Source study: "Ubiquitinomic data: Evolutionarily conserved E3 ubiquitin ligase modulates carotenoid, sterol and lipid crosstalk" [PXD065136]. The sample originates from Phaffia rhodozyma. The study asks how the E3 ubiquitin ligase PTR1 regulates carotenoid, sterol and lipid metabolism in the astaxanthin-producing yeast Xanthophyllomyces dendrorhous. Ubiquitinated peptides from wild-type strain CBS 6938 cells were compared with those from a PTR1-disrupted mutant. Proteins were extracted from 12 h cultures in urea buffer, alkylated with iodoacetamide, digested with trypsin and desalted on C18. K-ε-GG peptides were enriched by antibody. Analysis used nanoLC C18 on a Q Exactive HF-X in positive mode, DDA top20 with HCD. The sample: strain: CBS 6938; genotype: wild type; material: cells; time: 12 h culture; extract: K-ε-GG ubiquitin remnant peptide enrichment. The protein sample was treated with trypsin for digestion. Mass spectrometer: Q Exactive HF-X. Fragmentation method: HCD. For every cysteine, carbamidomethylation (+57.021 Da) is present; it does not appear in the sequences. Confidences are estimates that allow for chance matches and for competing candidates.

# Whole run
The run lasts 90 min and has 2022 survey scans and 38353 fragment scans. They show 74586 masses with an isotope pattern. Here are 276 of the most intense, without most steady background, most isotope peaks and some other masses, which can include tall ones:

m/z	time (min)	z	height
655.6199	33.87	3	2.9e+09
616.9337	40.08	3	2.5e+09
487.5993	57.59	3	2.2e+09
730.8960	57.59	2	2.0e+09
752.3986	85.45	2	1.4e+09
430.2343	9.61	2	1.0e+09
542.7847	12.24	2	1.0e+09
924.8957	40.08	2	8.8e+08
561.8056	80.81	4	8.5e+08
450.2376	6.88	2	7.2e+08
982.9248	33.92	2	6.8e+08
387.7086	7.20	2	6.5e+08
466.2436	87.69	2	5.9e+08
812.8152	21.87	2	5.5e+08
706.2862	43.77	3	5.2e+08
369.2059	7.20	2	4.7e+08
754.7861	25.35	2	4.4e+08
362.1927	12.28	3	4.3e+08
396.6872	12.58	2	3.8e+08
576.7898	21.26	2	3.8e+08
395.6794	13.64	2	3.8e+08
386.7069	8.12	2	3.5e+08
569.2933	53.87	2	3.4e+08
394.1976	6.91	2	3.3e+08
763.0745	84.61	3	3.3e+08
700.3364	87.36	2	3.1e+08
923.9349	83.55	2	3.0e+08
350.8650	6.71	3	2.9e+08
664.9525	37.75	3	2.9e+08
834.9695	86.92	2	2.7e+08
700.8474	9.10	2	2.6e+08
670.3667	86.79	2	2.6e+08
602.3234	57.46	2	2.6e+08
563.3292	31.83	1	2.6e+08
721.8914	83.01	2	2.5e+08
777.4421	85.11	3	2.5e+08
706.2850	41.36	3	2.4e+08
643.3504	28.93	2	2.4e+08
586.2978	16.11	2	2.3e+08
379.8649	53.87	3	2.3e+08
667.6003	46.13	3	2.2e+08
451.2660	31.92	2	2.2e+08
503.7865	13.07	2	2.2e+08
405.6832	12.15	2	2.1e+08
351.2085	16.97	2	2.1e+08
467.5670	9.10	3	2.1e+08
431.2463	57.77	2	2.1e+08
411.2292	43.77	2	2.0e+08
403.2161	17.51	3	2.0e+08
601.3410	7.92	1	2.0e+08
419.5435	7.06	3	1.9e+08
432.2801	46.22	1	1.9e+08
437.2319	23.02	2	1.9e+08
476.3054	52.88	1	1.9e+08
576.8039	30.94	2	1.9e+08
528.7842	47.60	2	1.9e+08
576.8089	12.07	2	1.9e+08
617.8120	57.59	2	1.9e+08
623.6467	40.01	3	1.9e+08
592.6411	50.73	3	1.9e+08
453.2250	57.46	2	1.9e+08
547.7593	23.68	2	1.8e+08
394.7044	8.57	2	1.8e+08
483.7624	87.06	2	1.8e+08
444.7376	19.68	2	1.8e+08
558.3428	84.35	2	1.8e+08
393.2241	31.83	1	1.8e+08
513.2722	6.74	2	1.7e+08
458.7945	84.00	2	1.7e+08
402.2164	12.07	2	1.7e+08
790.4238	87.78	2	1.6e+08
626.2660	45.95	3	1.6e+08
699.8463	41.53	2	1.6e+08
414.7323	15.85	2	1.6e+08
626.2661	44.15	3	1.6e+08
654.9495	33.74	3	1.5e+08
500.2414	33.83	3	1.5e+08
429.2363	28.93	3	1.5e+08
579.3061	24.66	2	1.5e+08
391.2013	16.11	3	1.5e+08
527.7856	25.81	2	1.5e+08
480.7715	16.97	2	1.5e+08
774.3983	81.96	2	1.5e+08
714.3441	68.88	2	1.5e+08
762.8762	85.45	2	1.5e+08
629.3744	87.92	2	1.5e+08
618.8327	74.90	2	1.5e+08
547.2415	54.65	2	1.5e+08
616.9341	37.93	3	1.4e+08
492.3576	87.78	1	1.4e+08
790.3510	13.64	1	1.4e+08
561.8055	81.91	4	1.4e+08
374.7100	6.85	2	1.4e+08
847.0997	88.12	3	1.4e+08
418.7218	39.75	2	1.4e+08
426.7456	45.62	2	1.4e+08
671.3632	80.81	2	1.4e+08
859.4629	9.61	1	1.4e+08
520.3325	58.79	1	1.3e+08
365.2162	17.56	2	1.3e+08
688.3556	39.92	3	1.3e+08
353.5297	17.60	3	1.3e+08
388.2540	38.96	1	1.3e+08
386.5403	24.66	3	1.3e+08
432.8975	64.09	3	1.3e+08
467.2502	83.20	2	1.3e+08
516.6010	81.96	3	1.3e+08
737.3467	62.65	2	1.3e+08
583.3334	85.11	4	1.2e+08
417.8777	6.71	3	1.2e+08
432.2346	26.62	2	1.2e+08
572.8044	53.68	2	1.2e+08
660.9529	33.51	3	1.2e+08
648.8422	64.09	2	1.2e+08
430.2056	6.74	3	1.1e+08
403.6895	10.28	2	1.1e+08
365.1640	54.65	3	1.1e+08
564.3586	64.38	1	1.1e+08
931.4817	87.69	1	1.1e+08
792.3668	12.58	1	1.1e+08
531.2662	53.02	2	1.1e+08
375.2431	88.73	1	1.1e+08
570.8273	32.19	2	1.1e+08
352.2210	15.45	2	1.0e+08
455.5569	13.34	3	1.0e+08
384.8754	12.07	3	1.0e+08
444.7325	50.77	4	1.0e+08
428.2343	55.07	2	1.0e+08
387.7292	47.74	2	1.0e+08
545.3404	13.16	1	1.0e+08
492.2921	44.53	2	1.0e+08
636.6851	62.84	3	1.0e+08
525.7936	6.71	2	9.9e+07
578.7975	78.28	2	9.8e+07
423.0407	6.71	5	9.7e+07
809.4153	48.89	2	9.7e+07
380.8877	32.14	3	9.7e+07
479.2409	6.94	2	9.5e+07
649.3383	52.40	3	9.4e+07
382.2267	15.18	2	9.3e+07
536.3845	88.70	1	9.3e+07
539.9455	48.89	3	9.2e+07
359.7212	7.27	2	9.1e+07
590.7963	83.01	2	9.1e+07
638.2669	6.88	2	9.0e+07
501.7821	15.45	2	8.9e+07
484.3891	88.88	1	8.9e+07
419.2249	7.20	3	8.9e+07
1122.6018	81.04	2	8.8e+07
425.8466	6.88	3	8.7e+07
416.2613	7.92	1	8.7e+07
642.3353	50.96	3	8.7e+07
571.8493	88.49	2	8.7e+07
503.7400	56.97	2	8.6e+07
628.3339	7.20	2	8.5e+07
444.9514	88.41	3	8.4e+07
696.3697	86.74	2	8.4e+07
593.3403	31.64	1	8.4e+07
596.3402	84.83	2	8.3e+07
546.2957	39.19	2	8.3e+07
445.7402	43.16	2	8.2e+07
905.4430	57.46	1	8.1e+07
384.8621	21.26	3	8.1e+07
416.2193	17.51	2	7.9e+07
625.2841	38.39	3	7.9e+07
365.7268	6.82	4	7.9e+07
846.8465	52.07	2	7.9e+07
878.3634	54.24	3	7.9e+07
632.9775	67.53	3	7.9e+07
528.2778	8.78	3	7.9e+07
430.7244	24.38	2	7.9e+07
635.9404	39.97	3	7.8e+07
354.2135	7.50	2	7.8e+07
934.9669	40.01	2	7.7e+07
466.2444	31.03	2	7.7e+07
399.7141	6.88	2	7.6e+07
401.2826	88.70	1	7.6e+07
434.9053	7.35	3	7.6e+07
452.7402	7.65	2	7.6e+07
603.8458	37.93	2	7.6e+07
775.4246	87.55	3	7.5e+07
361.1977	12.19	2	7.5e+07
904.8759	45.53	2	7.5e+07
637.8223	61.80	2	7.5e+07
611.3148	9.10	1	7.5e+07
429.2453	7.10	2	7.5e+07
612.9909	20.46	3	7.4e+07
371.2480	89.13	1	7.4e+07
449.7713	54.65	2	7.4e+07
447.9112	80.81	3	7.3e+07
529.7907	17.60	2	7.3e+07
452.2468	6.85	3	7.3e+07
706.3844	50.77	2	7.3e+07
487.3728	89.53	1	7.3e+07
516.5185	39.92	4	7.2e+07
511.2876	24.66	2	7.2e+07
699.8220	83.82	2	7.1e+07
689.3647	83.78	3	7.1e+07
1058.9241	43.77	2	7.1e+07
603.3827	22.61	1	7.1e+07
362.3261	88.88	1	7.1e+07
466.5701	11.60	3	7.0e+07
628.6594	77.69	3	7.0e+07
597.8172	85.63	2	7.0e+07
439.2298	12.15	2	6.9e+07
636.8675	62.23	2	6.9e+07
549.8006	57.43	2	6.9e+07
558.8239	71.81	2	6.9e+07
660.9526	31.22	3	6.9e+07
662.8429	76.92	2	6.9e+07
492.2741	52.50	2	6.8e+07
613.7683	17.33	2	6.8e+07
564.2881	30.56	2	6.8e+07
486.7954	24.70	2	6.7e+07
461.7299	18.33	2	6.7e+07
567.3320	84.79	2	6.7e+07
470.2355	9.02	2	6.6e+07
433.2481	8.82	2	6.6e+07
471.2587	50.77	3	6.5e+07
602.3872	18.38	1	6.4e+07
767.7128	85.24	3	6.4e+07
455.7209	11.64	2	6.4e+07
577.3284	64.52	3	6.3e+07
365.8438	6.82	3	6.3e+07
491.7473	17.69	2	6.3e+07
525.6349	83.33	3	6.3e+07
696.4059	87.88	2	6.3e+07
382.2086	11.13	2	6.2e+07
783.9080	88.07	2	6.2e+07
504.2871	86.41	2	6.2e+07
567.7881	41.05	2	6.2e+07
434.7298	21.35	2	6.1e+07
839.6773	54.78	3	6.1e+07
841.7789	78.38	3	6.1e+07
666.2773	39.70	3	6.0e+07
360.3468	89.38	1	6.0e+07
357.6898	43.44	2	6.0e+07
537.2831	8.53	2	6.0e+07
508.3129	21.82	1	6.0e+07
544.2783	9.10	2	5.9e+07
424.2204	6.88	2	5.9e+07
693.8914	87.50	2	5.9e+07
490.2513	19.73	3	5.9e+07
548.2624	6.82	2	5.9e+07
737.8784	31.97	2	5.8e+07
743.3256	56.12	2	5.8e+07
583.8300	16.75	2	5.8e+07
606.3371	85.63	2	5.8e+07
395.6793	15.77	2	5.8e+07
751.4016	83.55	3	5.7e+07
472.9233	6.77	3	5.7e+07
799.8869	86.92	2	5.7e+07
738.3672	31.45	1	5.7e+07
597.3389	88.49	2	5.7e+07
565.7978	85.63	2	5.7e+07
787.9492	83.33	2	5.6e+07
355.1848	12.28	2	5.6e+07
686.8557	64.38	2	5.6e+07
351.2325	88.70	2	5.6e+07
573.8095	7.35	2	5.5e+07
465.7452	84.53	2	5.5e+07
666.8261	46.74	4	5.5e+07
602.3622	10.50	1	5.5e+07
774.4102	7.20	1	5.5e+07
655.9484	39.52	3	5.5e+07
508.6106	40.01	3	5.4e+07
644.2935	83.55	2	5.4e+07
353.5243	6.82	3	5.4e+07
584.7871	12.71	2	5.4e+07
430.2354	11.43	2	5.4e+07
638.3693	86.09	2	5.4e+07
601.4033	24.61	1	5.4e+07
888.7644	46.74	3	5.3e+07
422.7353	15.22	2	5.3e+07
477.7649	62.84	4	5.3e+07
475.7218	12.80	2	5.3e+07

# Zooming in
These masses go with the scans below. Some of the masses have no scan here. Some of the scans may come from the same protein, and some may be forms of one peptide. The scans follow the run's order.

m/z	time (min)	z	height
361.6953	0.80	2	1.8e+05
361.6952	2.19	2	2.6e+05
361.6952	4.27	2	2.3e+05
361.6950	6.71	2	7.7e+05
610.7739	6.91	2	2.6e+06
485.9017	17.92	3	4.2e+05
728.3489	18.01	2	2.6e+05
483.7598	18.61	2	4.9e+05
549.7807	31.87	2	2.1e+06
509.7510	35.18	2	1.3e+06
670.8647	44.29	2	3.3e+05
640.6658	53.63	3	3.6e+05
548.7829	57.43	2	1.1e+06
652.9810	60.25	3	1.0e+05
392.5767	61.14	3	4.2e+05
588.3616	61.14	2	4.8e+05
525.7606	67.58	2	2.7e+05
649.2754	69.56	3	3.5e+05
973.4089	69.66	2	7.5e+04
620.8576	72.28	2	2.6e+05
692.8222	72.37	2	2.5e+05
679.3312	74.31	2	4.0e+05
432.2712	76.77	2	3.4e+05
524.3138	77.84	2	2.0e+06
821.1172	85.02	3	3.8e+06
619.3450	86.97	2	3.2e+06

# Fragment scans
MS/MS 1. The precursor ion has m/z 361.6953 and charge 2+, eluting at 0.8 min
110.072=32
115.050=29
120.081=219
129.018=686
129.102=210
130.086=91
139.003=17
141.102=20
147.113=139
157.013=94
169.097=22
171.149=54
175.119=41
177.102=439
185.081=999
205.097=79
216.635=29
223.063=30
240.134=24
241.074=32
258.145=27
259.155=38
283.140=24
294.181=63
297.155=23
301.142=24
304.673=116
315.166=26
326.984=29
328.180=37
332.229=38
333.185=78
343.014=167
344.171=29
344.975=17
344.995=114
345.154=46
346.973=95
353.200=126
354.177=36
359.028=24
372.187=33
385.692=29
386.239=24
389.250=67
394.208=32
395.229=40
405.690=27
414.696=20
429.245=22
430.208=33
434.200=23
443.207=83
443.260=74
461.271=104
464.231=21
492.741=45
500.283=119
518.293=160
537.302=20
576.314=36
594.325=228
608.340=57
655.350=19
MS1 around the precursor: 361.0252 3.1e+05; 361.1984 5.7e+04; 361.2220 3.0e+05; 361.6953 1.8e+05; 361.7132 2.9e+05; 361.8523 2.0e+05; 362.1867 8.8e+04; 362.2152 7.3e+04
Peak labels: 147.113 -> y1, 332.229 -> y3, 461.271 -> y4, 608.340 -> y5, 304.673 -> y5 2+, 333.185 -> y6 2+, 115.050 -> b2, 129.102 -> y1-H2O, 130.086 -> y1-NH3, 443.260 -> y4-H2O, 120.081 -> immonium F
Best candidate: GGFEGKK (prob. 0.80)
Protein: Uncharacterized conserved protein (A0A0F7SRD1, Phaffia rhodozyma), if the peptide is right
Likely interfering peptide: KGAATFK (2+, m/z 361.71): 294.181 -> y2, 395.229 -> y3, 429.245 -> b5, 537.302 -> y5, 576.314 -> b6, 594.325 -> y6

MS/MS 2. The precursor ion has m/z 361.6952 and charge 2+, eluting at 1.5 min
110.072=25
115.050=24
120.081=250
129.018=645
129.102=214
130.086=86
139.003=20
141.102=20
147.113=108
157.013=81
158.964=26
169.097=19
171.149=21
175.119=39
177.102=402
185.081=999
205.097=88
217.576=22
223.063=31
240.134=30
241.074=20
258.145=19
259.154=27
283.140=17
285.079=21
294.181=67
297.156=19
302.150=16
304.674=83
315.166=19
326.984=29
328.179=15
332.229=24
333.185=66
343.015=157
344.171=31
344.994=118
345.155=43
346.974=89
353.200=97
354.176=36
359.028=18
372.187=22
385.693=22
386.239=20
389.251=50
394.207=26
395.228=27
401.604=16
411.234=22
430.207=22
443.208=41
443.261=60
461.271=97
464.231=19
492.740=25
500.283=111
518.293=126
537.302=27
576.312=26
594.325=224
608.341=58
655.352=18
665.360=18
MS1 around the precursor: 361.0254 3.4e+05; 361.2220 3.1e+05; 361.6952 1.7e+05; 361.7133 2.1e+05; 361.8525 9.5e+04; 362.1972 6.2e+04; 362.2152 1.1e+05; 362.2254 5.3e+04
Peak labels: 147.113 -> y1, 332.229 -> y3, 461.271 -> y4, 608.341 -> y5, 304.674 -> y5 2+, 665.360 -> y6, 333.185 -> y6 2+, 115.050 -> b2, 129.102 -> y1-H2O, 130.086 -> y1-NH3, 443.261 -> y4-H2O, 120.081 -> immonium F
Best candidate: GGFEGKK (prob. 0.80)
Protein: Uncharacterized conserved protein (A0A0F7SRD1, Phaffia rhodozyma), if the peptide is right
Likely interfering peptide: KGAATFK (2+, m/z 361.71): 294.181 -> y2, 395.228 -> y3, 537.302 -> y5, 576.312 -> b6, 594.325 -> y6

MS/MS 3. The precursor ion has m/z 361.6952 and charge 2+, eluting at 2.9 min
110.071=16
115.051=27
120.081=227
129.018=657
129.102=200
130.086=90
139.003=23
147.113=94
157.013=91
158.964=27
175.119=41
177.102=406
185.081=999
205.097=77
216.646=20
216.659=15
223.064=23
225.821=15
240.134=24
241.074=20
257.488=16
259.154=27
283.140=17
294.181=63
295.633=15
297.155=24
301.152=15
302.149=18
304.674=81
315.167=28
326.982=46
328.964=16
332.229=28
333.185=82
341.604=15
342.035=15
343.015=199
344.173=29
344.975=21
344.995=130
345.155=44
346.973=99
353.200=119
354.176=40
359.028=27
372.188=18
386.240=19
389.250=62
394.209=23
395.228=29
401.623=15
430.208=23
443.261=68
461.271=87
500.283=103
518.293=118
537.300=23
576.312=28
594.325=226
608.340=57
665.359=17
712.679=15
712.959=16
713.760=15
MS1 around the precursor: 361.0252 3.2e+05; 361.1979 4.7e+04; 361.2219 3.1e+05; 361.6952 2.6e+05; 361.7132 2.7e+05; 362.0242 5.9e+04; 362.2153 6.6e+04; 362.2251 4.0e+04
Peak labels: 147.113 -> y1, 332.229 -> y3, 461.271 -> y4, 608.340 -> y5, 304.674 -> y5 2+, 665.359 -> y6, 333.185 -> y6 2+, 115.051 -> b2, 129.102 -> y1-H2O, 130.086 -> y1-NH3, 443.261 -> y4-H2O, 120.081 -> immonium F
Best candidate: GGFEGKK (prob. 0.80)
Protein: Uncharacterized conserved protein (A0A0F7SRD1, Phaffia rhodozyma), if the peptide is right
Likely interfering peptide: KGAATFK (2+, m/z 361.71): 294.181 -> y2, 395.228 -> y3, 537.300 -> y5, 576.312 -> b6, 594.325 -> y6

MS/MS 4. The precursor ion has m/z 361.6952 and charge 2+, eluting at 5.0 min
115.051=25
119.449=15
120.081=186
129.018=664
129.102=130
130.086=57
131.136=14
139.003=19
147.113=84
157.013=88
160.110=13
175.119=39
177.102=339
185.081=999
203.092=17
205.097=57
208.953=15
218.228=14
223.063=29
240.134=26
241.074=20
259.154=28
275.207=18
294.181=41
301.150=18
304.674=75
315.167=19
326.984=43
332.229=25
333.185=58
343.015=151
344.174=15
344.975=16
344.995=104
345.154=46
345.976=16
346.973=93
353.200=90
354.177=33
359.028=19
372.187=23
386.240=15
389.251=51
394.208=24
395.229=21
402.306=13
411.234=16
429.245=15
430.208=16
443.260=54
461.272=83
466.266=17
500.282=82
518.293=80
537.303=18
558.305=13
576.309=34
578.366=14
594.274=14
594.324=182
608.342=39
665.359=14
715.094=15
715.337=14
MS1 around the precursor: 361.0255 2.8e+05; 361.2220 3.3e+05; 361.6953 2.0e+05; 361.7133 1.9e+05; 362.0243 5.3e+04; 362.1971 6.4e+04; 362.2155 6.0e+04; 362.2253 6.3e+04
Peak labels: 147.113 -> y1, 275.207 -> y2, 332.229 -> y3, 461.272 -> y4, 608.342 -> y5, 304.674 -> y5 2+, 665.359 -> y6, 333.185 -> y6 2+, 115.051 -> b2, 129.102 -> y1-H2O, 130.086 -> y1-NH3, 443.260 -> y4-H2O, 120.081 -> immonium F
Best candidate: GGFEGKK (prob. 0.95)
Protein: Uncharacterized conserved protein (A0A0F7SRD1, Phaffia rhodozyma)
Likely interfering peptide: KGAATFK (2+, m/z 361.71): 294.181 -> y2, 395.229 -> y3, 429.245 -> b5, 466.266 -> y4, 537.303 -> y5, 594.324 -> y6

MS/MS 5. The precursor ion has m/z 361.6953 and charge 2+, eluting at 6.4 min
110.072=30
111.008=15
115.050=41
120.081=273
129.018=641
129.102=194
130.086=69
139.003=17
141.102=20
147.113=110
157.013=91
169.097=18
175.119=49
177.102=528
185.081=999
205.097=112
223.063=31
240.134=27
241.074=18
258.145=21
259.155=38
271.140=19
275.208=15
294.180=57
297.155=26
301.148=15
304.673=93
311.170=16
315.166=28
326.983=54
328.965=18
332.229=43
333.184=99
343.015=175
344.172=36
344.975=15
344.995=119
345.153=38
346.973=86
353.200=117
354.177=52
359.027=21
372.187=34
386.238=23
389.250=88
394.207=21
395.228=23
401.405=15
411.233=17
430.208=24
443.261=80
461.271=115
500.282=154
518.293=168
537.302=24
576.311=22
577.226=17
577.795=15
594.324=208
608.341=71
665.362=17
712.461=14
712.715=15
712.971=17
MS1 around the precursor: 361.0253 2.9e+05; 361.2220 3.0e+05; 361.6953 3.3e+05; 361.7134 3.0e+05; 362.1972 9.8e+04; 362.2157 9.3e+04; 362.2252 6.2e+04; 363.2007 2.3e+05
Same precursor as scan 4. Shared peaks include that scan's y1, y2, y3, y4, y5, y5 2+, y6 and y6 2+.
Peak labels: 147.113 -> y1, 275.208 -> y2, 332.229 -> y3, 461.271 -> y4, 608.341 -> y5, 304.673 -> y5 2+, 665.362 -> y6, 333.184 -> y6 2+, 115.050 -> b2, 129.102 -> y1-H2O, 130.086 -> y1-NH3, 443.261 -> y4-H2O, 120.081 -> immonium F
Best candidate: GGFEGKK (prob. 0.95)
Protein: Uncharacterized conserved protein (A0A0F7SRD1, Phaffia rhodozyma)
Likely interfering peptide: KGAATFK (2+, m/z 361.71): 294.180 -> y2, 395.228 -> y3, 537.302 -> y5, 576.311 -> b6, 594.324 -> y6

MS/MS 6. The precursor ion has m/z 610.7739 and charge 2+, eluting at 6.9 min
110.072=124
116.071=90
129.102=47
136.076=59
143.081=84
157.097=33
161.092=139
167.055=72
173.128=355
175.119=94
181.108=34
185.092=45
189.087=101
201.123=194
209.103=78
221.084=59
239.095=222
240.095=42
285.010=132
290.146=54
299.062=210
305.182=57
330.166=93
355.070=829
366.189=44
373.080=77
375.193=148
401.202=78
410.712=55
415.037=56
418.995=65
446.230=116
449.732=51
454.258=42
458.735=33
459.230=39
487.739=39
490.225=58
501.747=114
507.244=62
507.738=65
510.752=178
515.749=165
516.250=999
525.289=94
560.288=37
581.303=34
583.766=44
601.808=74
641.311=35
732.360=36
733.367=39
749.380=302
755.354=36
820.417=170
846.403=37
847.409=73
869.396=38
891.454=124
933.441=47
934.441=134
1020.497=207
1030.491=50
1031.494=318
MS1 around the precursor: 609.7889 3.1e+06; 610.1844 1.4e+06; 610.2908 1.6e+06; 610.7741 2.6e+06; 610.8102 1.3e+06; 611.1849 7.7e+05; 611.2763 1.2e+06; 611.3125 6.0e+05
Peak labels: 175.119 -> y1, 641.311 -> y6, 755.354 -> y7, 869.396 -> y8, 189.087 -> b2, 161.092 -> a2, 110.072 -> immonium H, 136.076 -> immonium Y
Best candidate: TSYNNGSGQHR (prob. 0.90)
Protein: RNA-binding protein (Contains RRM and Pumilio-like repeats) (A0A0F7SHD9, Phaffia rhodozyma)

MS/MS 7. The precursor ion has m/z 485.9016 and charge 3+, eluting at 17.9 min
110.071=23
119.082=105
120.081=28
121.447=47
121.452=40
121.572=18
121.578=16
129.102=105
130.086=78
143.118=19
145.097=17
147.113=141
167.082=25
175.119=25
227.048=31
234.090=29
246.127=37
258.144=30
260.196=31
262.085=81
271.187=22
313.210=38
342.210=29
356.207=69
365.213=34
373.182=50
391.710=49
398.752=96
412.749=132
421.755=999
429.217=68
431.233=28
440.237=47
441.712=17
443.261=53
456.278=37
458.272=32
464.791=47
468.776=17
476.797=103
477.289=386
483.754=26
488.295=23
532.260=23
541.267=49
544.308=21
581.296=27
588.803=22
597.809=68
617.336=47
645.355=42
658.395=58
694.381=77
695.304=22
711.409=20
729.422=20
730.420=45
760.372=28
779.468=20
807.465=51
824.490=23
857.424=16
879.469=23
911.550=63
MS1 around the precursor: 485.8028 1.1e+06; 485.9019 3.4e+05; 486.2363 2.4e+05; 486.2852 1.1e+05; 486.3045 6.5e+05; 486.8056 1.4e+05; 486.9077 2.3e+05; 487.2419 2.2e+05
Peak labels: 147.113 -> y1, 443.261 -> y4, 544.308 -> y5, 645.355 -> y6, 391.710 -> y7 2+, 879.469 -> y8, 440.237 -> y8 2+, 483.754 -> y9 2+, 541.267 -> y10 2+, 597.809 -> y11 2+, 262.085 -> b2, 129.102 -> y1-H2O, 130.086 -> y1-NH3, 258.144 -> y2-NH3, 431.233 -> y8-H2O 2+, 532.260 -> y10-H2O 2+, 588.803 -> y11-H2O 2+, 234.090 -> a2, 110.071 -> immonium H
Best candidate: TCLDSPHTTPAQK (prob. 0.99)
Protein: RNA-binding protein (Contains RRM and Pumilio-like repeats) (A0A0F7SHD9, Phaffia rhodozyma)

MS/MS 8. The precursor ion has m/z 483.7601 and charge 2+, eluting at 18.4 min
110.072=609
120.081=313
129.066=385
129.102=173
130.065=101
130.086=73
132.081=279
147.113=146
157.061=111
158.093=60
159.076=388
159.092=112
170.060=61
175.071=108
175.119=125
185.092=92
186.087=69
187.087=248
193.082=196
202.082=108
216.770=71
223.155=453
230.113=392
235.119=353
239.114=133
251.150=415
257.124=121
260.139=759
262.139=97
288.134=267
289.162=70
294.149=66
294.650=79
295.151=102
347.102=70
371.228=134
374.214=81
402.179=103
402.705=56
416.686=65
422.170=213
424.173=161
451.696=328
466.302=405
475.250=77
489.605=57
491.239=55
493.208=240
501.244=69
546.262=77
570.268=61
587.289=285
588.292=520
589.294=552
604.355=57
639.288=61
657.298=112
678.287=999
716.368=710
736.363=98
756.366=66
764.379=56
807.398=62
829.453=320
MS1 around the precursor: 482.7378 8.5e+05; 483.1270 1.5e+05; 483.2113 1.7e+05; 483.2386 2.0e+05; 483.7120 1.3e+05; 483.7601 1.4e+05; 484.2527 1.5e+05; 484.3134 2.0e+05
Peak labels: 175.119 -> y1, 289.162 -> y3, 546.262 -> y5, 716.368 -> y7, 829.453 -> y8, 251.150 -> b2, 158.093 -> y1-NH3, 223.155 -> a2, 475.250 -> prec-NH3 2+, 110.072 -> immonium H
Best candidate: HLGLQEGGR (prob. 0.99)
Protein: Acyl-CoA synthetase (A0A0F7SRA7, Phaffia rhodozyma)

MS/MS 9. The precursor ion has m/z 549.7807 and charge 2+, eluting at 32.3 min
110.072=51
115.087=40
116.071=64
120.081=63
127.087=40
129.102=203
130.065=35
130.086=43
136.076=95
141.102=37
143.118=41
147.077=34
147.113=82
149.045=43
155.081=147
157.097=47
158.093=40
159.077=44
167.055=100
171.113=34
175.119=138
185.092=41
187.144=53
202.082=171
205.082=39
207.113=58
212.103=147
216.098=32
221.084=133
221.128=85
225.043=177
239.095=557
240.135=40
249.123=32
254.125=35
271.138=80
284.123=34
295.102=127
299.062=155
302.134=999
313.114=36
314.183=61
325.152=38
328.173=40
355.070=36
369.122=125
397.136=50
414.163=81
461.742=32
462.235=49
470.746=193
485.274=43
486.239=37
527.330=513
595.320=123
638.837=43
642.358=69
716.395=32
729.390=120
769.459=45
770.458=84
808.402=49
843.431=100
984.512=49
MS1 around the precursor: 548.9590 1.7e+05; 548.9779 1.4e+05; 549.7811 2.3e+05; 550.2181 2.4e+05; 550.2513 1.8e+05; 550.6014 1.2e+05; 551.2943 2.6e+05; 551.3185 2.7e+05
Peak labels: 175.119 -> y1, 527.330 -> y5, 642.358 -> y6, 729.390 -> y7, 843.431 -> y8, 470.746 -> y9 2+, 159.077 -> b2, 158.093 -> y1-NH3, 461.742 -> y9-H2O 2+, 462.235 -> y9-NH3 2+, 414.163 -> internal PNSD
Best candidate: TGPNSDPLAAR (prob. 0.99)
Protein: Uncharacterized conserved protein (A0A0F7SRD1, Phaffia rhodozyma)

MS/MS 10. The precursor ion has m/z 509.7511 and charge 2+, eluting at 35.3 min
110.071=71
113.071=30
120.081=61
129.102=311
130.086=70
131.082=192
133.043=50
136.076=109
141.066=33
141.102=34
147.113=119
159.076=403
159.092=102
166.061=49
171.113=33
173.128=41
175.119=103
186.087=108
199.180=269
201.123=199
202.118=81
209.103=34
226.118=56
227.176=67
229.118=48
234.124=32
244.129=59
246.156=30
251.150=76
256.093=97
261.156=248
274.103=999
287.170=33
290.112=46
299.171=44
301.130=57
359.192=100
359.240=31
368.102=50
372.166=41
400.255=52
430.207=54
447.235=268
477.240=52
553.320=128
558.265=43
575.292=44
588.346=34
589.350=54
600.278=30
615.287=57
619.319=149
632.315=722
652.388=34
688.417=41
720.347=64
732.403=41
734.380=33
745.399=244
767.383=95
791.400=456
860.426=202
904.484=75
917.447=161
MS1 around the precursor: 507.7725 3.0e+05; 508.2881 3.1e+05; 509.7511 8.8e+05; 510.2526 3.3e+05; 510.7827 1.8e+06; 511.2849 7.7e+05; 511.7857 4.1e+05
Peak labels: 147.113 -> y1, 261.156 -> y2, 447.235 -> y3, 575.292 -> y4, 632.315 -> y5, 745.399 -> y6, 860.426 -> y7, 917.447 -> y8, 159.076 -> b2, 274.103 -> b3, 129.102 -> y1-H2O, 130.086 -> y1-NH3, 244.129 -> y2-NH3, 430.207 -> y3-NH3, 558.265 -> y4-NH3, 615.287 -> y5-NH3, 141.066 -> b2-H2O, 256.093 -> b3-H2O, 131.082 -> a2, 171.113 -> internal IG, 186.087 -> internal GQ, 201.123 -> internal DI-CO, 229.118 -> internal DI, 299.171 -> internal IGQ, 301.130 -> internal WN, 372.166 -> internal GQW, 159.092 -> immonium W
Best candidate: TGDIGQWNK (prob. 0.99)
Protein: Acyl-CoA synthetase (A0A0F7SRA7, Phaffia rhodozyma)

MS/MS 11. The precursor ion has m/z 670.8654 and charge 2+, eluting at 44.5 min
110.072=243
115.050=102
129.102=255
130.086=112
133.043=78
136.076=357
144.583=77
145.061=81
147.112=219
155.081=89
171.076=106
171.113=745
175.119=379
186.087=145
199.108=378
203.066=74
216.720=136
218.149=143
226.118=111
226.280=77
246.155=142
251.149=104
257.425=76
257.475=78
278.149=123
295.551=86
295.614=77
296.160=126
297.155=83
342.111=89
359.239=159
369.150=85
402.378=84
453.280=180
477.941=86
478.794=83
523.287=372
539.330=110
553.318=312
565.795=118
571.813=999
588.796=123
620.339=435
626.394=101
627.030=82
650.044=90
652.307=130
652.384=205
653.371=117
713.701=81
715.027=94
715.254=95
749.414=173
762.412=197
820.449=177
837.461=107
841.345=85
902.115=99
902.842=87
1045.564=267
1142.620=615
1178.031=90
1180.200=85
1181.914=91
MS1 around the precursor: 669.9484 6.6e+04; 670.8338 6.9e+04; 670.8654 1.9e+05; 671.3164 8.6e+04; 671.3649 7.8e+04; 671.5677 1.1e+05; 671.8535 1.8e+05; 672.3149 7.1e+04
Peak labels: 147.112 -> y1, 218.149 -> y2, 749.414 -> y7, 820.449 -> y8, 1045.564 -> y10, 523.287 -> y10 2+, 1142.620 -> y11, 571.813 -> y11 2+, 620.339 -> y12 2+, 199.108 -> b2, 296.160 -> b3, 129.102 -> y1-H2O, 130.086 -> y1-NH3, 278.149 -> b3-H2O, 171.113 -> a2, 226.118 -> internal PQ, 297.155 -> internal PQA, 136.076 -> immonium Y
Best candidate: TPPPQAPSAIYAK (prob. 0.95)
Protein: RNA-binding protein (Contains RRM and Pumilio-like repeats) (A0A0F7SHD9, Phaffia rhodozyma)

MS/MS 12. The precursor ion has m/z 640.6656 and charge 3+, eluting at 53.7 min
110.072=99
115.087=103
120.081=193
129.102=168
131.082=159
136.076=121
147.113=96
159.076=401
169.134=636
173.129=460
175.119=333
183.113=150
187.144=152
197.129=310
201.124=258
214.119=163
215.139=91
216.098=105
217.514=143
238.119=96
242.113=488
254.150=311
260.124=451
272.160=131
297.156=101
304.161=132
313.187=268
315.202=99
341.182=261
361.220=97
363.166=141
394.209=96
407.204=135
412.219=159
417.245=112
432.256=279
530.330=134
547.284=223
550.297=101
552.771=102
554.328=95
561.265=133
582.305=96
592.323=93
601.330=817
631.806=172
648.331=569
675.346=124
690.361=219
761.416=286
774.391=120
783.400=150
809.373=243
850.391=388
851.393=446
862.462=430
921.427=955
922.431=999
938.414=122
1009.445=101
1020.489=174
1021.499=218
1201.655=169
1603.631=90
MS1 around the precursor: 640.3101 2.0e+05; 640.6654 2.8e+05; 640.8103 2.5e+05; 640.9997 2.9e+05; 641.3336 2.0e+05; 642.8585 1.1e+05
Peak labels: 175.119 -> y1, 361.220 -> y3, 432.256 -> y4, 547.284 -> y5, 648.331 -> y6, 761.416 -> y7, 862.462 -> y8, 1201.655 -> y10, 601.330 -> y10 2+, 783.400 -> y14 2+, 159.076 -> b2, 412.219 -> b5, 592.323 -> y10-H2O 2+, 774.391 -> y14-H2O 2+, 238.119 -> b3-H2O, 394.209 -> b5-H2O, 131.082 -> a2, 242.113 -> internal GSP, 254.150 -> internal PVG, 554.328 -> internal PK(+114.04)TL, 561.265 -> internal PVGYGS, 136.076 -> immonium Y
Best candidate: GTPVGYGSPK(+114.04)TLTDASVR (prob. 0.99)
Protein: Acyl-CoA synthetase (A0A0F7SRA7, Phaffia rhodozyma)
Likely interfering peptide: TGTVACCLIER (2+, m/z 640.31): 260.124 -> b3, 304.161 -> y2, 417.245 -> y3, 530.330 -> y4, 690.361 -> y5, 850.391 -> y6, 921.427 -> y7

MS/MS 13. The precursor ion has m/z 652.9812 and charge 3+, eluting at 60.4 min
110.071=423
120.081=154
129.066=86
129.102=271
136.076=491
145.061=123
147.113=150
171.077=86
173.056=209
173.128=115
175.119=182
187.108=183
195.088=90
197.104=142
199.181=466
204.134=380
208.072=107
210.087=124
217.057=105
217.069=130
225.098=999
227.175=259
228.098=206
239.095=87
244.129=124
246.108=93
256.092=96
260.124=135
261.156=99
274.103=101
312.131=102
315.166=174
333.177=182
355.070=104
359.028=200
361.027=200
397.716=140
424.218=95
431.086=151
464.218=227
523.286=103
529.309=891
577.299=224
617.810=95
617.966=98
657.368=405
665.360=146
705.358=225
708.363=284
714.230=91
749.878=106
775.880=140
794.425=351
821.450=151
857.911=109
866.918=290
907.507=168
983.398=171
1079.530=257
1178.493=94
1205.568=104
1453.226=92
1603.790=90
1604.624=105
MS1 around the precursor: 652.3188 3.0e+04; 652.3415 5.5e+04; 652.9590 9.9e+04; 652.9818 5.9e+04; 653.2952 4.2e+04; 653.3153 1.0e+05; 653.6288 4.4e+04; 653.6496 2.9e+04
Peak labels: 175.119 -> y1, 529.309 -> y5, 657.368 -> y6, 794.425 -> y7, 397.716 -> y7 2+, 907.507 -> y8, 866.918 -> y15 2+, 225.098 -> b2, 312.131 -> b3, 749.878 -> y13-H2O 2+, 857.911 -> y15-H2O 2+, 197.104 -> a2, 110.071 -> immonium H, 136.076 -> immonium Y
Best candidate: SHSEMDLSYLHQPAVSR (prob. 0.90)
Protein: RNA-binding protein (Contains RRM and Pumilio-like repeats) (A0A0F7SHD9, Phaffia rhodozyma)
Likely interfering peptide: LIEEGVAAVYNK (2+, m/z 653.36): 147.113 -> y1, 227.175 -> b2, 261.156 -> y2, 424.218 -> y3, 523.286 -> y4, 665.360 -> y6, 821.450 -> y8, 1079.530 -> y10

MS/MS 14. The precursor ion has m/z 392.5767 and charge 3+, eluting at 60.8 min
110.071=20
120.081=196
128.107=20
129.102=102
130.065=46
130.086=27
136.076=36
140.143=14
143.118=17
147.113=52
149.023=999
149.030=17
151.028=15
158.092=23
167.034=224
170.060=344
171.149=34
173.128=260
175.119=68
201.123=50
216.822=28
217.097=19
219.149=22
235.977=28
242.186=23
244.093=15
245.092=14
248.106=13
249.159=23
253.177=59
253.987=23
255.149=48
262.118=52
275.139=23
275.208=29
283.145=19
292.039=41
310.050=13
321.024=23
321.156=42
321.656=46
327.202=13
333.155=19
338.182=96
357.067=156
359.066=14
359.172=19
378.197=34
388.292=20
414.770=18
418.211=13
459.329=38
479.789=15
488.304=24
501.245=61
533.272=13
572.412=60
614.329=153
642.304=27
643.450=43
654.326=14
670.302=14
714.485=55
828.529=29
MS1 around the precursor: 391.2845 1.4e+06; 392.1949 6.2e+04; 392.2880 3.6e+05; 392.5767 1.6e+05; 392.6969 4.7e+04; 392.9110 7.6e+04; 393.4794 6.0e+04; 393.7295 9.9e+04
Peak labels: 147.113 -> y1, 275.208 -> y2, 388.292 -> y3, 459.329 -> y4, 572.412 -> y5, 643.450 -> y6, 714.485 -> y7, 828.529 -> y8, 414.770 -> y8 2+, 488.304 -> y9 2+, 201.123 -> b2, 533.272 -> b5, 129.102 -> y1-H2O, 130.086 -> y1-NH3, 479.789 -> y9-NH3 2+, 173.128 -> a2, 327.202 -> internal AALA, 333.155 -> internal FNA, 120.081 -> immonium F
Best candidate: TVFNAALALKK (prob. 0.99)
Protein: Acyl-CoA synthetase (A0A0F7SRA7, Phaffia rhodozyma)

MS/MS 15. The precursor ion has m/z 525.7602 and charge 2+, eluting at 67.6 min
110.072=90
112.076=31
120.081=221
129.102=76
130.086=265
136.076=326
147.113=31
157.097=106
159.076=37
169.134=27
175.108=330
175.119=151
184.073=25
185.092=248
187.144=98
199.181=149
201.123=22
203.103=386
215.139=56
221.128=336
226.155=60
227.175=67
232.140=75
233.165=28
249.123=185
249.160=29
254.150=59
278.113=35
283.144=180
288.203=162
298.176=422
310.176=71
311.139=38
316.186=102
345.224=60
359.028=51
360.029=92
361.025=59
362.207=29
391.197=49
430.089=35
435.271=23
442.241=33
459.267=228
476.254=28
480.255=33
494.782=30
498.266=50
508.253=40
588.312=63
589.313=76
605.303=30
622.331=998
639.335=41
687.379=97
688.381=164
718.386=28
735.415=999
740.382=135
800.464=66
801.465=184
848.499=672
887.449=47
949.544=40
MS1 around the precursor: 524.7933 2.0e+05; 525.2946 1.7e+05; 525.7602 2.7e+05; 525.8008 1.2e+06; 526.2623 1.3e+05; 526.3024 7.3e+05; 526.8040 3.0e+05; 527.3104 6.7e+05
Peak labels: 147.113 -> y1, 310.176 -> y2, 639.335 -> y5, 740.382 -> y6, 887.449 -> y7, 311.139 -> b2, 129.102 -> y1-H2O, 130.086 -> y1-NH3, 283.144 -> a2, 120.081 -> immonium F, 136.076 -> immonium Y
Best candidate: YFTLSEYK (prob. 0.99)
Protein: Acyl-CoA synthetase (A0A0F7SRA7, Phaffia rhodozyma)
Likely interfering peptide: TTILYNLGR (2+, m/z 525.80): 175.119 -> y1, 203.103 -> b2, 232.140 -> y2, 316.186 -> b3, 345.224 -> y3, 459.267 -> y4, 622.331 -> y5, 735.415 -> y6, 848.499 -> y7, 949.544 -> y8

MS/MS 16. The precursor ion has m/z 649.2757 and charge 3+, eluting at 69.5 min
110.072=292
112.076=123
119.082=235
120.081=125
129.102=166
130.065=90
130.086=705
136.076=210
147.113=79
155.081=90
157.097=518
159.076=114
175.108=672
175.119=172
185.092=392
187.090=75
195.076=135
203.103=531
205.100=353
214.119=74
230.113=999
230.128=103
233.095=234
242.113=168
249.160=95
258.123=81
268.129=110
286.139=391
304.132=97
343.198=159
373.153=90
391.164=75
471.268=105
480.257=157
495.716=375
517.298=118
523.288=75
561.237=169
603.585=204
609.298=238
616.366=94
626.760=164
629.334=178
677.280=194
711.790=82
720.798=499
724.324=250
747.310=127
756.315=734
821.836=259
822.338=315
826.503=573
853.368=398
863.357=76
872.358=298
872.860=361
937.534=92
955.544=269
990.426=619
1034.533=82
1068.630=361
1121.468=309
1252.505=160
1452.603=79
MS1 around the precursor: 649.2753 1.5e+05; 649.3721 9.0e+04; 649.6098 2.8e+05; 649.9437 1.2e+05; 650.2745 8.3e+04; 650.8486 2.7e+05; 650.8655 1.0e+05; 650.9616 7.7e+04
Peak labels: 175.119 -> y1, 480.257 -> y4, 609.298 -> y5, 724.324 -> y6, 853.368 -> y7, 990.426 -> y8, 495.716 -> y8 2+, 1121.468 -> y9, 561.237 -> y9 2+, 1252.505 -> y10, 626.760 -> y10 2+, 677.280 -> y11 2+, 720.798 -> y12 2+, 756.315 -> y13 2+, 821.836 -> y14 2+, 872.358 -> y15 2+, 203.103 -> b2, 711.790 -> y12-H2O 2+, 747.310 -> y13-H2O 2+, 863.357 -> y15-H2O 2+, 185.092 -> b2-H2O, 286.139 -> b3-H2O, 175.108 -> a2, 159.076 -> internal AS, 205.100 -> internal TM-CO, 233.095 -> internal TM, 304.132 -> internal TMA, 391.164 -> internal TMAS, 110.072 -> immonium H, 120.081 -> immonium F, 822.338 -> y14 2+ iso1, 872.860 -> y15 2+ iso1
Best candidate: TTTMASTMMHEDEAFSR (prob. 0.99)
Protein: RNA-binding protein (Contains RRM and Pumilio-like repeats) (A0A0F7SHD9, Phaffia rhodozyma)
Likely interfering peptide: TQIEPIVGIAEK (2+, m/z 649.37): 147.113 -> y1, 230.113 -> b2, 343.198 -> b3, 517.298 -> y5, 616.366 -> y6, 826.503 -> y8, 955.544 -> y9, 1068.630 -> y10

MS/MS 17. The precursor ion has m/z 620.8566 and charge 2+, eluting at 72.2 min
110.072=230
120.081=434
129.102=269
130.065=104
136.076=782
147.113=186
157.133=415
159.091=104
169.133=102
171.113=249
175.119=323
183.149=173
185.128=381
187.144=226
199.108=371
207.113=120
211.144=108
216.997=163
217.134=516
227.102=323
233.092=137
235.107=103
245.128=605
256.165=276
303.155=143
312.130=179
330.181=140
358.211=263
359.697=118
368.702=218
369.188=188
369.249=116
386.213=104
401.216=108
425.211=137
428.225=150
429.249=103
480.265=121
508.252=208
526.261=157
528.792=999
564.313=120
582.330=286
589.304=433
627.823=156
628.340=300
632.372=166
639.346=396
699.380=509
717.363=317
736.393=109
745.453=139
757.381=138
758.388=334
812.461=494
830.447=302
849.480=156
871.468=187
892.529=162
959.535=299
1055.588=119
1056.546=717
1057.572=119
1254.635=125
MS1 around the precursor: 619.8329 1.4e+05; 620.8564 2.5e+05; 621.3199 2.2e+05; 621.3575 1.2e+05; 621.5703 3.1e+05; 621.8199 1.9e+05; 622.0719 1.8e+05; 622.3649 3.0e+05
Peak labels: 147.113 -> y1, 428.225 -> y4, 628.340 -> y6, 699.380 -> y7, 812.461 -> y8, 959.535 -> y9, 480.265 -> y9 2+, 528.792 -> y10 2+, 564.313 -> y11 2+, 185.128 -> b2, 429.249 -> b4, 129.102 -> y1-H2O, 157.133 -> a2, 358.211 -> internal PFL, 110.072 -> immonium H, 120.081 -> immonium F
Best candidate: IAPFLASIGSHK (prob. 0.99)
Protein: RNA-binding protein (Contains RRM and Pumilio-like repeats) (A0A0F7SHD9, Phaffia rhodozyma)
Likely interfering peptide: AIALIAEGVPER (2+, m/z 619.86): 175.119 -> y1, 256.165 -> b3, 369.249 -> b4, 401.216 -> y3, 757.381 -> y7

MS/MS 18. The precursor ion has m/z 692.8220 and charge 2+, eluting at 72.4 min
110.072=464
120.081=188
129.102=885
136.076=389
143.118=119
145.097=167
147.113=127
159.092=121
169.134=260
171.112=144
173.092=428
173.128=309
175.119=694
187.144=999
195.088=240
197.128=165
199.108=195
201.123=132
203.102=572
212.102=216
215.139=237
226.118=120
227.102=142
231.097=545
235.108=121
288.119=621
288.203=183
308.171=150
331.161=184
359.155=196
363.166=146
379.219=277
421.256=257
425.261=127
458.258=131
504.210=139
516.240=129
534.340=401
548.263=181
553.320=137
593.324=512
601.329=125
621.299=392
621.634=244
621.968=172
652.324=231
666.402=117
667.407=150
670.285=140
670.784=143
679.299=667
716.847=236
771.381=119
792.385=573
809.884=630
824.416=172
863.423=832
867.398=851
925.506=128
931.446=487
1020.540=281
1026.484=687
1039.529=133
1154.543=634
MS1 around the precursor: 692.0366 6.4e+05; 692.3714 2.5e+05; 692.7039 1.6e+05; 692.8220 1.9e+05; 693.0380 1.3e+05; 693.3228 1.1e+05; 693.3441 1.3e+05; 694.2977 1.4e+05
Peak labels: 175.119 -> y1, 548.263 -> y4, 679.299 -> y5, 792.385 -> y6, 863.423 -> y7, 1026.484 -> y8, 1154.543 -> y10, 231.097 -> b2, 288.119 -> b3, 359.155 -> b4, 504.210 -> b5-H2O, 203.102 -> a2, 331.161 -> a4, 363.166 -> internal GAYA, 136.076 -> immonium Y
Best candidate: TEGAYAIMNQMR (prob. 0.99)
Protein: Serine/threonine-protein kinase TOR (A0A0F7SSB8, Phaffia rhodozyma)
Likely interfering peptide: HGLLLPNSTTDQELQHLR (3+, m/z 691.37): 195.088 -> b2, 288.203 -> y2, 308.171 -> b3, 421.256 -> b4, 425.261 -> y3, 534.340 -> b5, 553.320 -> y4, 666.402 -> y5

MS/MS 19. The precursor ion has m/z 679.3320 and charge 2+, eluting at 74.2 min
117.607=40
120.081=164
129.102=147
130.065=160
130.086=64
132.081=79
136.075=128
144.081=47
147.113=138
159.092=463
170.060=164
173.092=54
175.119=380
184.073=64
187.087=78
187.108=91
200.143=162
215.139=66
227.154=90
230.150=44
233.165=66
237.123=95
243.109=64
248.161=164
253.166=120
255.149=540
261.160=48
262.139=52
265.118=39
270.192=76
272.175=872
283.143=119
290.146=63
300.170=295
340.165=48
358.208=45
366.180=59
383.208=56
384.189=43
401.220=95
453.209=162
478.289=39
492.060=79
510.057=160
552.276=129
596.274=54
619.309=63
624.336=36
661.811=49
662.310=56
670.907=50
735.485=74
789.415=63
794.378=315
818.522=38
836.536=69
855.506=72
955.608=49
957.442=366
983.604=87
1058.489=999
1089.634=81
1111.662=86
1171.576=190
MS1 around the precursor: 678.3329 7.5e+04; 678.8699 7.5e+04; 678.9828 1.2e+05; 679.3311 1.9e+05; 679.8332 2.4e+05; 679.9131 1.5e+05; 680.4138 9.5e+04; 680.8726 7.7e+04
Peak labels: 175.119 -> y1, 290.146 -> y2, 453.209 -> y3, 552.276 -> y4, 794.378 -> y6, 957.442 -> y7, 1058.489 -> y8, 1171.576 -> y9, 300.170 -> b2, 401.220 -> b3, 383.208 -> b3-H2O, 272.175 -> a2, 215.139 -> internal LT, 237.123 -> internal TY-CO, 243.109 -> internal NQ, 265.118 -> internal TY, 136.075 -> immonium Y, 159.092 -> immonium W
Best candidate: WLTYNQVYDR (prob. 0.99)
Protein: Acyl-CoA synthetase (A0A0F7SRA7, Phaffia rhodozyma)
Likely interfering peptide: LRPAALLTFQTK (2+, m/z 679.91): 147.113 -> y1, 248.161 -> y2, 270.192 -> b2, 624.336 -> y5, 735.485 -> b7, 836.536 -> b8, 983.604 -> b9, 1089.634 -> y10, 1111.662 -> b10

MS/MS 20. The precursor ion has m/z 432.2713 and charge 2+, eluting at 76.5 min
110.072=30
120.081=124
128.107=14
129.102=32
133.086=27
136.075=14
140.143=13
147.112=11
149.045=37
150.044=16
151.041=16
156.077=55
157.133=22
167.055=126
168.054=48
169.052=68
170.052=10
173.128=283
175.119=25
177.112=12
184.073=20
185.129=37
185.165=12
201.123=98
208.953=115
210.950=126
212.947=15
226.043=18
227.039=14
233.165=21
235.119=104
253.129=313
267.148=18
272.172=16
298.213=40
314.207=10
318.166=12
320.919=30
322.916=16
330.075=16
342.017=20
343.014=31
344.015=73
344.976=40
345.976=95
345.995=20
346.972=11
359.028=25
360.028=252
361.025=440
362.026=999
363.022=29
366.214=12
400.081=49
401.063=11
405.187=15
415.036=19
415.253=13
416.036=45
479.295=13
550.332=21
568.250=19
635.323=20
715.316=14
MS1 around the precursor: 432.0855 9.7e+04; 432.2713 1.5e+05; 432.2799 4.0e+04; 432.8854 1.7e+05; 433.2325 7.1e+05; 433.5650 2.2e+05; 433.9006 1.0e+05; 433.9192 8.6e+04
Peak labels: 156.077 -> y1, 253.129 -> y2, 366.214 -> y3, 479.295 -> y4, 550.332 -> y5, 201.123 -> b2, 314.207 -> b3, 235.119 -> y2-H2O, 173.128 -> a2, 110.072 -> immonium H
Best candidate: TVIALIPH (prob. 0.99)
Protein: Serine/threonine-protein kinase TOR (A0A0F7SSB8, Phaffia rhodozyma)

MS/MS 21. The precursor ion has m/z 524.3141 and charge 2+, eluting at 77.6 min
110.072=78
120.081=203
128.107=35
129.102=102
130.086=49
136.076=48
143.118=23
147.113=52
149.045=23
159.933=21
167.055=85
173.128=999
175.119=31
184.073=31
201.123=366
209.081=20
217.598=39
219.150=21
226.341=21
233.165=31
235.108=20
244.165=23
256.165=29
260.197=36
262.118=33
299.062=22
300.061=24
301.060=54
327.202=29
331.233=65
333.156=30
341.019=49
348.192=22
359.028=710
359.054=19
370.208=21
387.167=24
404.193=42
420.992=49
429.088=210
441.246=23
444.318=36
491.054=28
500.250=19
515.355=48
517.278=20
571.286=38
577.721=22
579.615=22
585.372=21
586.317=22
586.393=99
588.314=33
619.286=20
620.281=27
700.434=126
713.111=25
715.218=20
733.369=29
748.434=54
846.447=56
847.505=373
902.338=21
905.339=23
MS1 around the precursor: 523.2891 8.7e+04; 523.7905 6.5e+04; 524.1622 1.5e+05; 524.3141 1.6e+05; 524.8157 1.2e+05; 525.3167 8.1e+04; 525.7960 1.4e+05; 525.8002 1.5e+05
Relative to scan 14, this peptide measures about 128.09 Da lighter. Recurring here: scan 14's b2 and y1. Moved by the same mass: that scan's y3 to 260.197 (y2 here), y4 to 331.233 (y3 here), y5 to 444.318 (y4 here), y6 to 515.355 (y5 here), y7 to 586.393 (y6 here).
Peak labels: 147.113 -> y1, 260.197 -> y2, 331.233 -> y3, 444.318 -> y4, 515.355 -> y5, 586.393 -> y6, 700.434 -> y7, 847.505 -> y8, 201.123 -> b2, 348.192 -> b3, 129.102 -> y1-H2O, 130.086 -> y1-NH3, 173.128 -> a2, 256.165 -> internal AAL, 262.118 -> internal FN, 327.202 -> internal AALA, 333.156 -> internal FNA, 370.208 -> internal NAAL, 404.193 -> internal FNAA, 120.081 -> immonium F
Best candidate: TVFNAALALK (prob. 0.99)
Protein: Acyl-CoA synthetase (A0A0F7SRA7, Phaffia rhodozyma)

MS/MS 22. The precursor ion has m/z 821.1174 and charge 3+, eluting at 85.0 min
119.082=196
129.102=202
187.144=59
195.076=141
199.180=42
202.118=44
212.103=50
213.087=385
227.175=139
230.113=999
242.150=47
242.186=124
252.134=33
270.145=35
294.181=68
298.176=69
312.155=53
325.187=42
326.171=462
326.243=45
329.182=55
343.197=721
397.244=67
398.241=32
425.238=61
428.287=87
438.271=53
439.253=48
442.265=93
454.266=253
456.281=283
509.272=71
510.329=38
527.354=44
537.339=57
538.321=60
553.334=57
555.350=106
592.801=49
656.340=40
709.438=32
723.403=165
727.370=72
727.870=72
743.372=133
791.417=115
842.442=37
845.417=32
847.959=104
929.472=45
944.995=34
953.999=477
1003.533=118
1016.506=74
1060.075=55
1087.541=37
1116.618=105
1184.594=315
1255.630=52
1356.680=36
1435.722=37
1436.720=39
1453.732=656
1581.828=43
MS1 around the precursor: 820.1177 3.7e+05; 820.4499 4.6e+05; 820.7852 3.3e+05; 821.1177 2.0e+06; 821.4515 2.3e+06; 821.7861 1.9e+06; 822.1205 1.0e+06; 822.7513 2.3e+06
Peak labels: 294.181 -> y2, 509.272 -> y4, 656.340 -> y5, 743.372 -> y6, 842.442 -> y7, 929.472 -> y8, 1016.506 -> y9, 1087.541 -> y10, 1184.594 -> y11, 592.801 -> y11 2+, 1255.630 -> y12, 1356.680 -> y13, 1453.732 -> y14, 727.370 -> y14 2+, 1581.828 -> y15, 791.417 -> y15 2+, 847.959 -> y16 2+, 953.999 -> y18 2+, 1003.533 -> y19 2+, 1060.075 -> y20 2+, 1116.618 -> y21 2+, 230.113 -> b2, 343.197 -> b3, 456.281 -> b4, 555.350 -> b5, 553.334 -> b10 2+, 129.102 -> y1-H2O, 1435.722 -> y14-H2O, 944.995 -> y18-H2O 2+, 212.103 -> b2-H2O, 213.087 -> b2-NH3, 325.187 -> b3-H2O, 326.171 -> b3-NH3, 438.271 -> b4-H2O, 439.253 -> b4-NH3, 537.339 -> b5-H2O, 538.321 -> b5-NH3, 202.118 -> a2, 428.287 -> a4, 527.354 -> a5, 199.180 -> internal LL-CO, 227.175 -> internal LL, 242.150 -> internal QL, 242.186 -> internal IK, 252.134 -> internal PTA-H2O, 270.145 -> internal PTA, 312.155 -> internal VPD, 326.243 -> internal LLV, 398.241 -> internal KPTA, 425.238 -> internal LVPD, 454.266 -> internal PDIK, 727.870 -> y14 2+ iso1, 1436.720 -> y14-H2O iso1
Best candidate: TQLLVPDIKPTAPASSVSFSQFK (prob. 0.99)
Protein: Uncharacterized conserved protein (A0A0F7SRD1, Phaffia rhodozyma)

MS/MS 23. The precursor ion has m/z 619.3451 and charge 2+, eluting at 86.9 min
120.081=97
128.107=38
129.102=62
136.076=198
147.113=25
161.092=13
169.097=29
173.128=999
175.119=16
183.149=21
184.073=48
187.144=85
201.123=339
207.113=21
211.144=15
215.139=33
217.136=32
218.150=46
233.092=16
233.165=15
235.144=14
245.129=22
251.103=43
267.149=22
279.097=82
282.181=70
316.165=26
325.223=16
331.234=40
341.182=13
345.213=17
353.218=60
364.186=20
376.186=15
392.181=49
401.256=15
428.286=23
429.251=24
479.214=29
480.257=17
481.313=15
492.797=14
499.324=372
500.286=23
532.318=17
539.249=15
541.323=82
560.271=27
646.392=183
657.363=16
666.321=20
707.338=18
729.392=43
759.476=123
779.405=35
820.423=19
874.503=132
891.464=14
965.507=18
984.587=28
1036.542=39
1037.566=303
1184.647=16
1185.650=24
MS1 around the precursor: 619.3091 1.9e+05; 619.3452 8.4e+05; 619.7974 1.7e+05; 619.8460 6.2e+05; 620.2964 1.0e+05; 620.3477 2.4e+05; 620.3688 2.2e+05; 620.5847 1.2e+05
Peak labels: 147.113 -> y1, 218.150 -> y2, 331.234 -> y3, 499.324 -> y5, 646.392 -> y6, 759.476 -> y7, 874.503 -> y8, 1037.566 -> y9, 201.123 -> b2, 364.186 -> b3, 479.214 -> b4, 129.102 -> y1-H2O, 173.128 -> a2, 169.097 -> internal PA, 245.129 -> internal FP, 251.103 -> internal YD-CO, 279.097 -> internal YD, 282.181 -> internal PAL, 316.165 -> internal FPA, 353.218 -> internal PALA, 376.186 -> internal DIF, 392.181 -> internal YDI, 429.251 -> internal IFPA, 539.249 -> internal YDIF, 120.081 -> immonium F, 136.076 -> immonium Y
Best candidate: TVYDIFPALAK (prob. 0.99)
Protein: Acyl-CoA synthetase (A0A0F7SRA7, Phaffia rhodozyma)

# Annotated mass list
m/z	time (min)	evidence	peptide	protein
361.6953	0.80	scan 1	GGFEGKK (uncertain)	Uncharacterized conserved protein (A0A0F7SRD1), if the peptide is right
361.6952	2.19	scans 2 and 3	GGFEGKK (uncertain)	Uncharacterized conserved protein (A0A0F7SRD1), if the peptide is right
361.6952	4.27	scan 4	GGFEGKK	Uncharacterized conserved protein (A0A0F7SRD1)
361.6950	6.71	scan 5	GGFEGKK	Uncharacterized conserved protein (A0A0F7SRD1)
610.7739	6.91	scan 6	TSYNNGSGQHR	RNA-binding protein (Contains RRM and Pumilio-like repeats) (A0A0F7SHD9)
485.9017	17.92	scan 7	TCLDSPHTTPAQK	RNA-binding protein (Contains RRM and Pumilio-like repeats) (A0A0F7SHD9)
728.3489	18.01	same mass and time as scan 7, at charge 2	TCLDSPHTTPAQK	RNA-binding protein (Contains RRM and Pumilio-like repeats) (A0A0F7SHD9)
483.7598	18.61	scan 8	HLGLQEGGR	Acyl-CoA synthetase (A0A0F7SRA7)
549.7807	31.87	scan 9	TGPNSDPLAAR	Uncharacterized conserved protein (A0A0F7SRD1)
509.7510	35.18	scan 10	TGDIGQWNK	Acyl-CoA synthetase (A0A0F7SRA7)
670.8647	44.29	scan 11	TPPPQAPSAIYAK	RNA-binding protein (Contains RRM and Pumilio-like repeats) (A0A0F7SHD9)
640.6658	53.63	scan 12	GTPVGYGSPK(+114.04)TLTDASVR	Acyl-CoA synthetase (A0A0F7SRA7)
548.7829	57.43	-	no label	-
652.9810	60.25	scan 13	SHSEMDLSYLHQPAVSR	RNA-binding protein (Contains RRM and Pumilio-like repeats) (A0A0F7SHD9)
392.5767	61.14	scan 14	TVFNAALALKK	Acyl-CoA synthetase (A0A0F7SRA7)
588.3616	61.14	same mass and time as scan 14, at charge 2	TVFNAALALKK	Acyl-CoA synthetase (A0A0F7SRA7)
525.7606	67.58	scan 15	YFTLSEYK	Acyl-CoA synthetase (A0A0F7SRA7)
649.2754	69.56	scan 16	TTTMASTMMHEDEAFSR	RNA-binding protein (Contains RRM and Pumilio-like repeats) (A0A0F7SHD9)
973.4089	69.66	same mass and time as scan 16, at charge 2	TTTMASTMMHEDEAFSR	RNA-binding protein (Contains RRM and Pumilio-like repeats) (A0A0F7SHD9)
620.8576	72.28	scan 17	IAPFLASIGSHK	RNA-binding protein (Contains RRM and Pumilio-like repeats) (A0A0F7SHD9)
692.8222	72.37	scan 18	TEGAYAIMNQMR	Serine/threonine-protein kinase TOR (A0A0F7SSB8)
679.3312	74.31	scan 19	WLTYNQVYDR	Acyl-CoA synthetase (A0A0F7SRA7)
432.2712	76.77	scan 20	TVIALIPH	Serine/threonine-protein kinase TOR (A0A0F7SSB8)
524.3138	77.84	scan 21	TVFNAALALK	Acyl-CoA synthetase (A0A0F7SRA7)
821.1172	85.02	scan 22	TQLLVPDIKPTAPASSVSFSQFK	Uncharacterized conserved protein (A0A0F7SRD1)
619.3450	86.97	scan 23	TVYDIFPALAK	Acyl-CoA synthetase (A0A0F7SRA7)

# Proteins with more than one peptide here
- Scans 4, 5, 9 and 22: 3 peptides of Uncharacterized conserved protein (A0A0F7SRD1, Phaffia rhodozyma). These scans cover residues 140-150, 221-243 and 394-400 of its 409 residues. Scans 1, 2 and 3 may belong here too.
- Scans 6, 7, 11, 13, 16 and 17: 6 peptides of RNA-binding protein (Contains RRM and Pumilio-like repeats) (A0A0F7SHD9, Phaffia rhodozyma). These scans cover residues 20-32, 180-190, 331-347, 378-394, 812-823 and 903-915 of its 1229 residues.
- Scans 8, 10, 12, 14, 15, 19, 21 and 23: 8 peptides of Acyl-CoA synthetase (A0A0F7SRA7, Phaffia rhodozyma). These scans cover residues 217-227, 267-284, 294-302, 509-526, 567-577 and 713-721 of its 879 residues.
- Scans 18 and 20: 2 peptides of Serine/threonine-protein kinase TOR (A0A0F7SSB8, Phaffia rhodozyma). These scans cover residues 300-307 and 1826-1837 of its 2378 residues.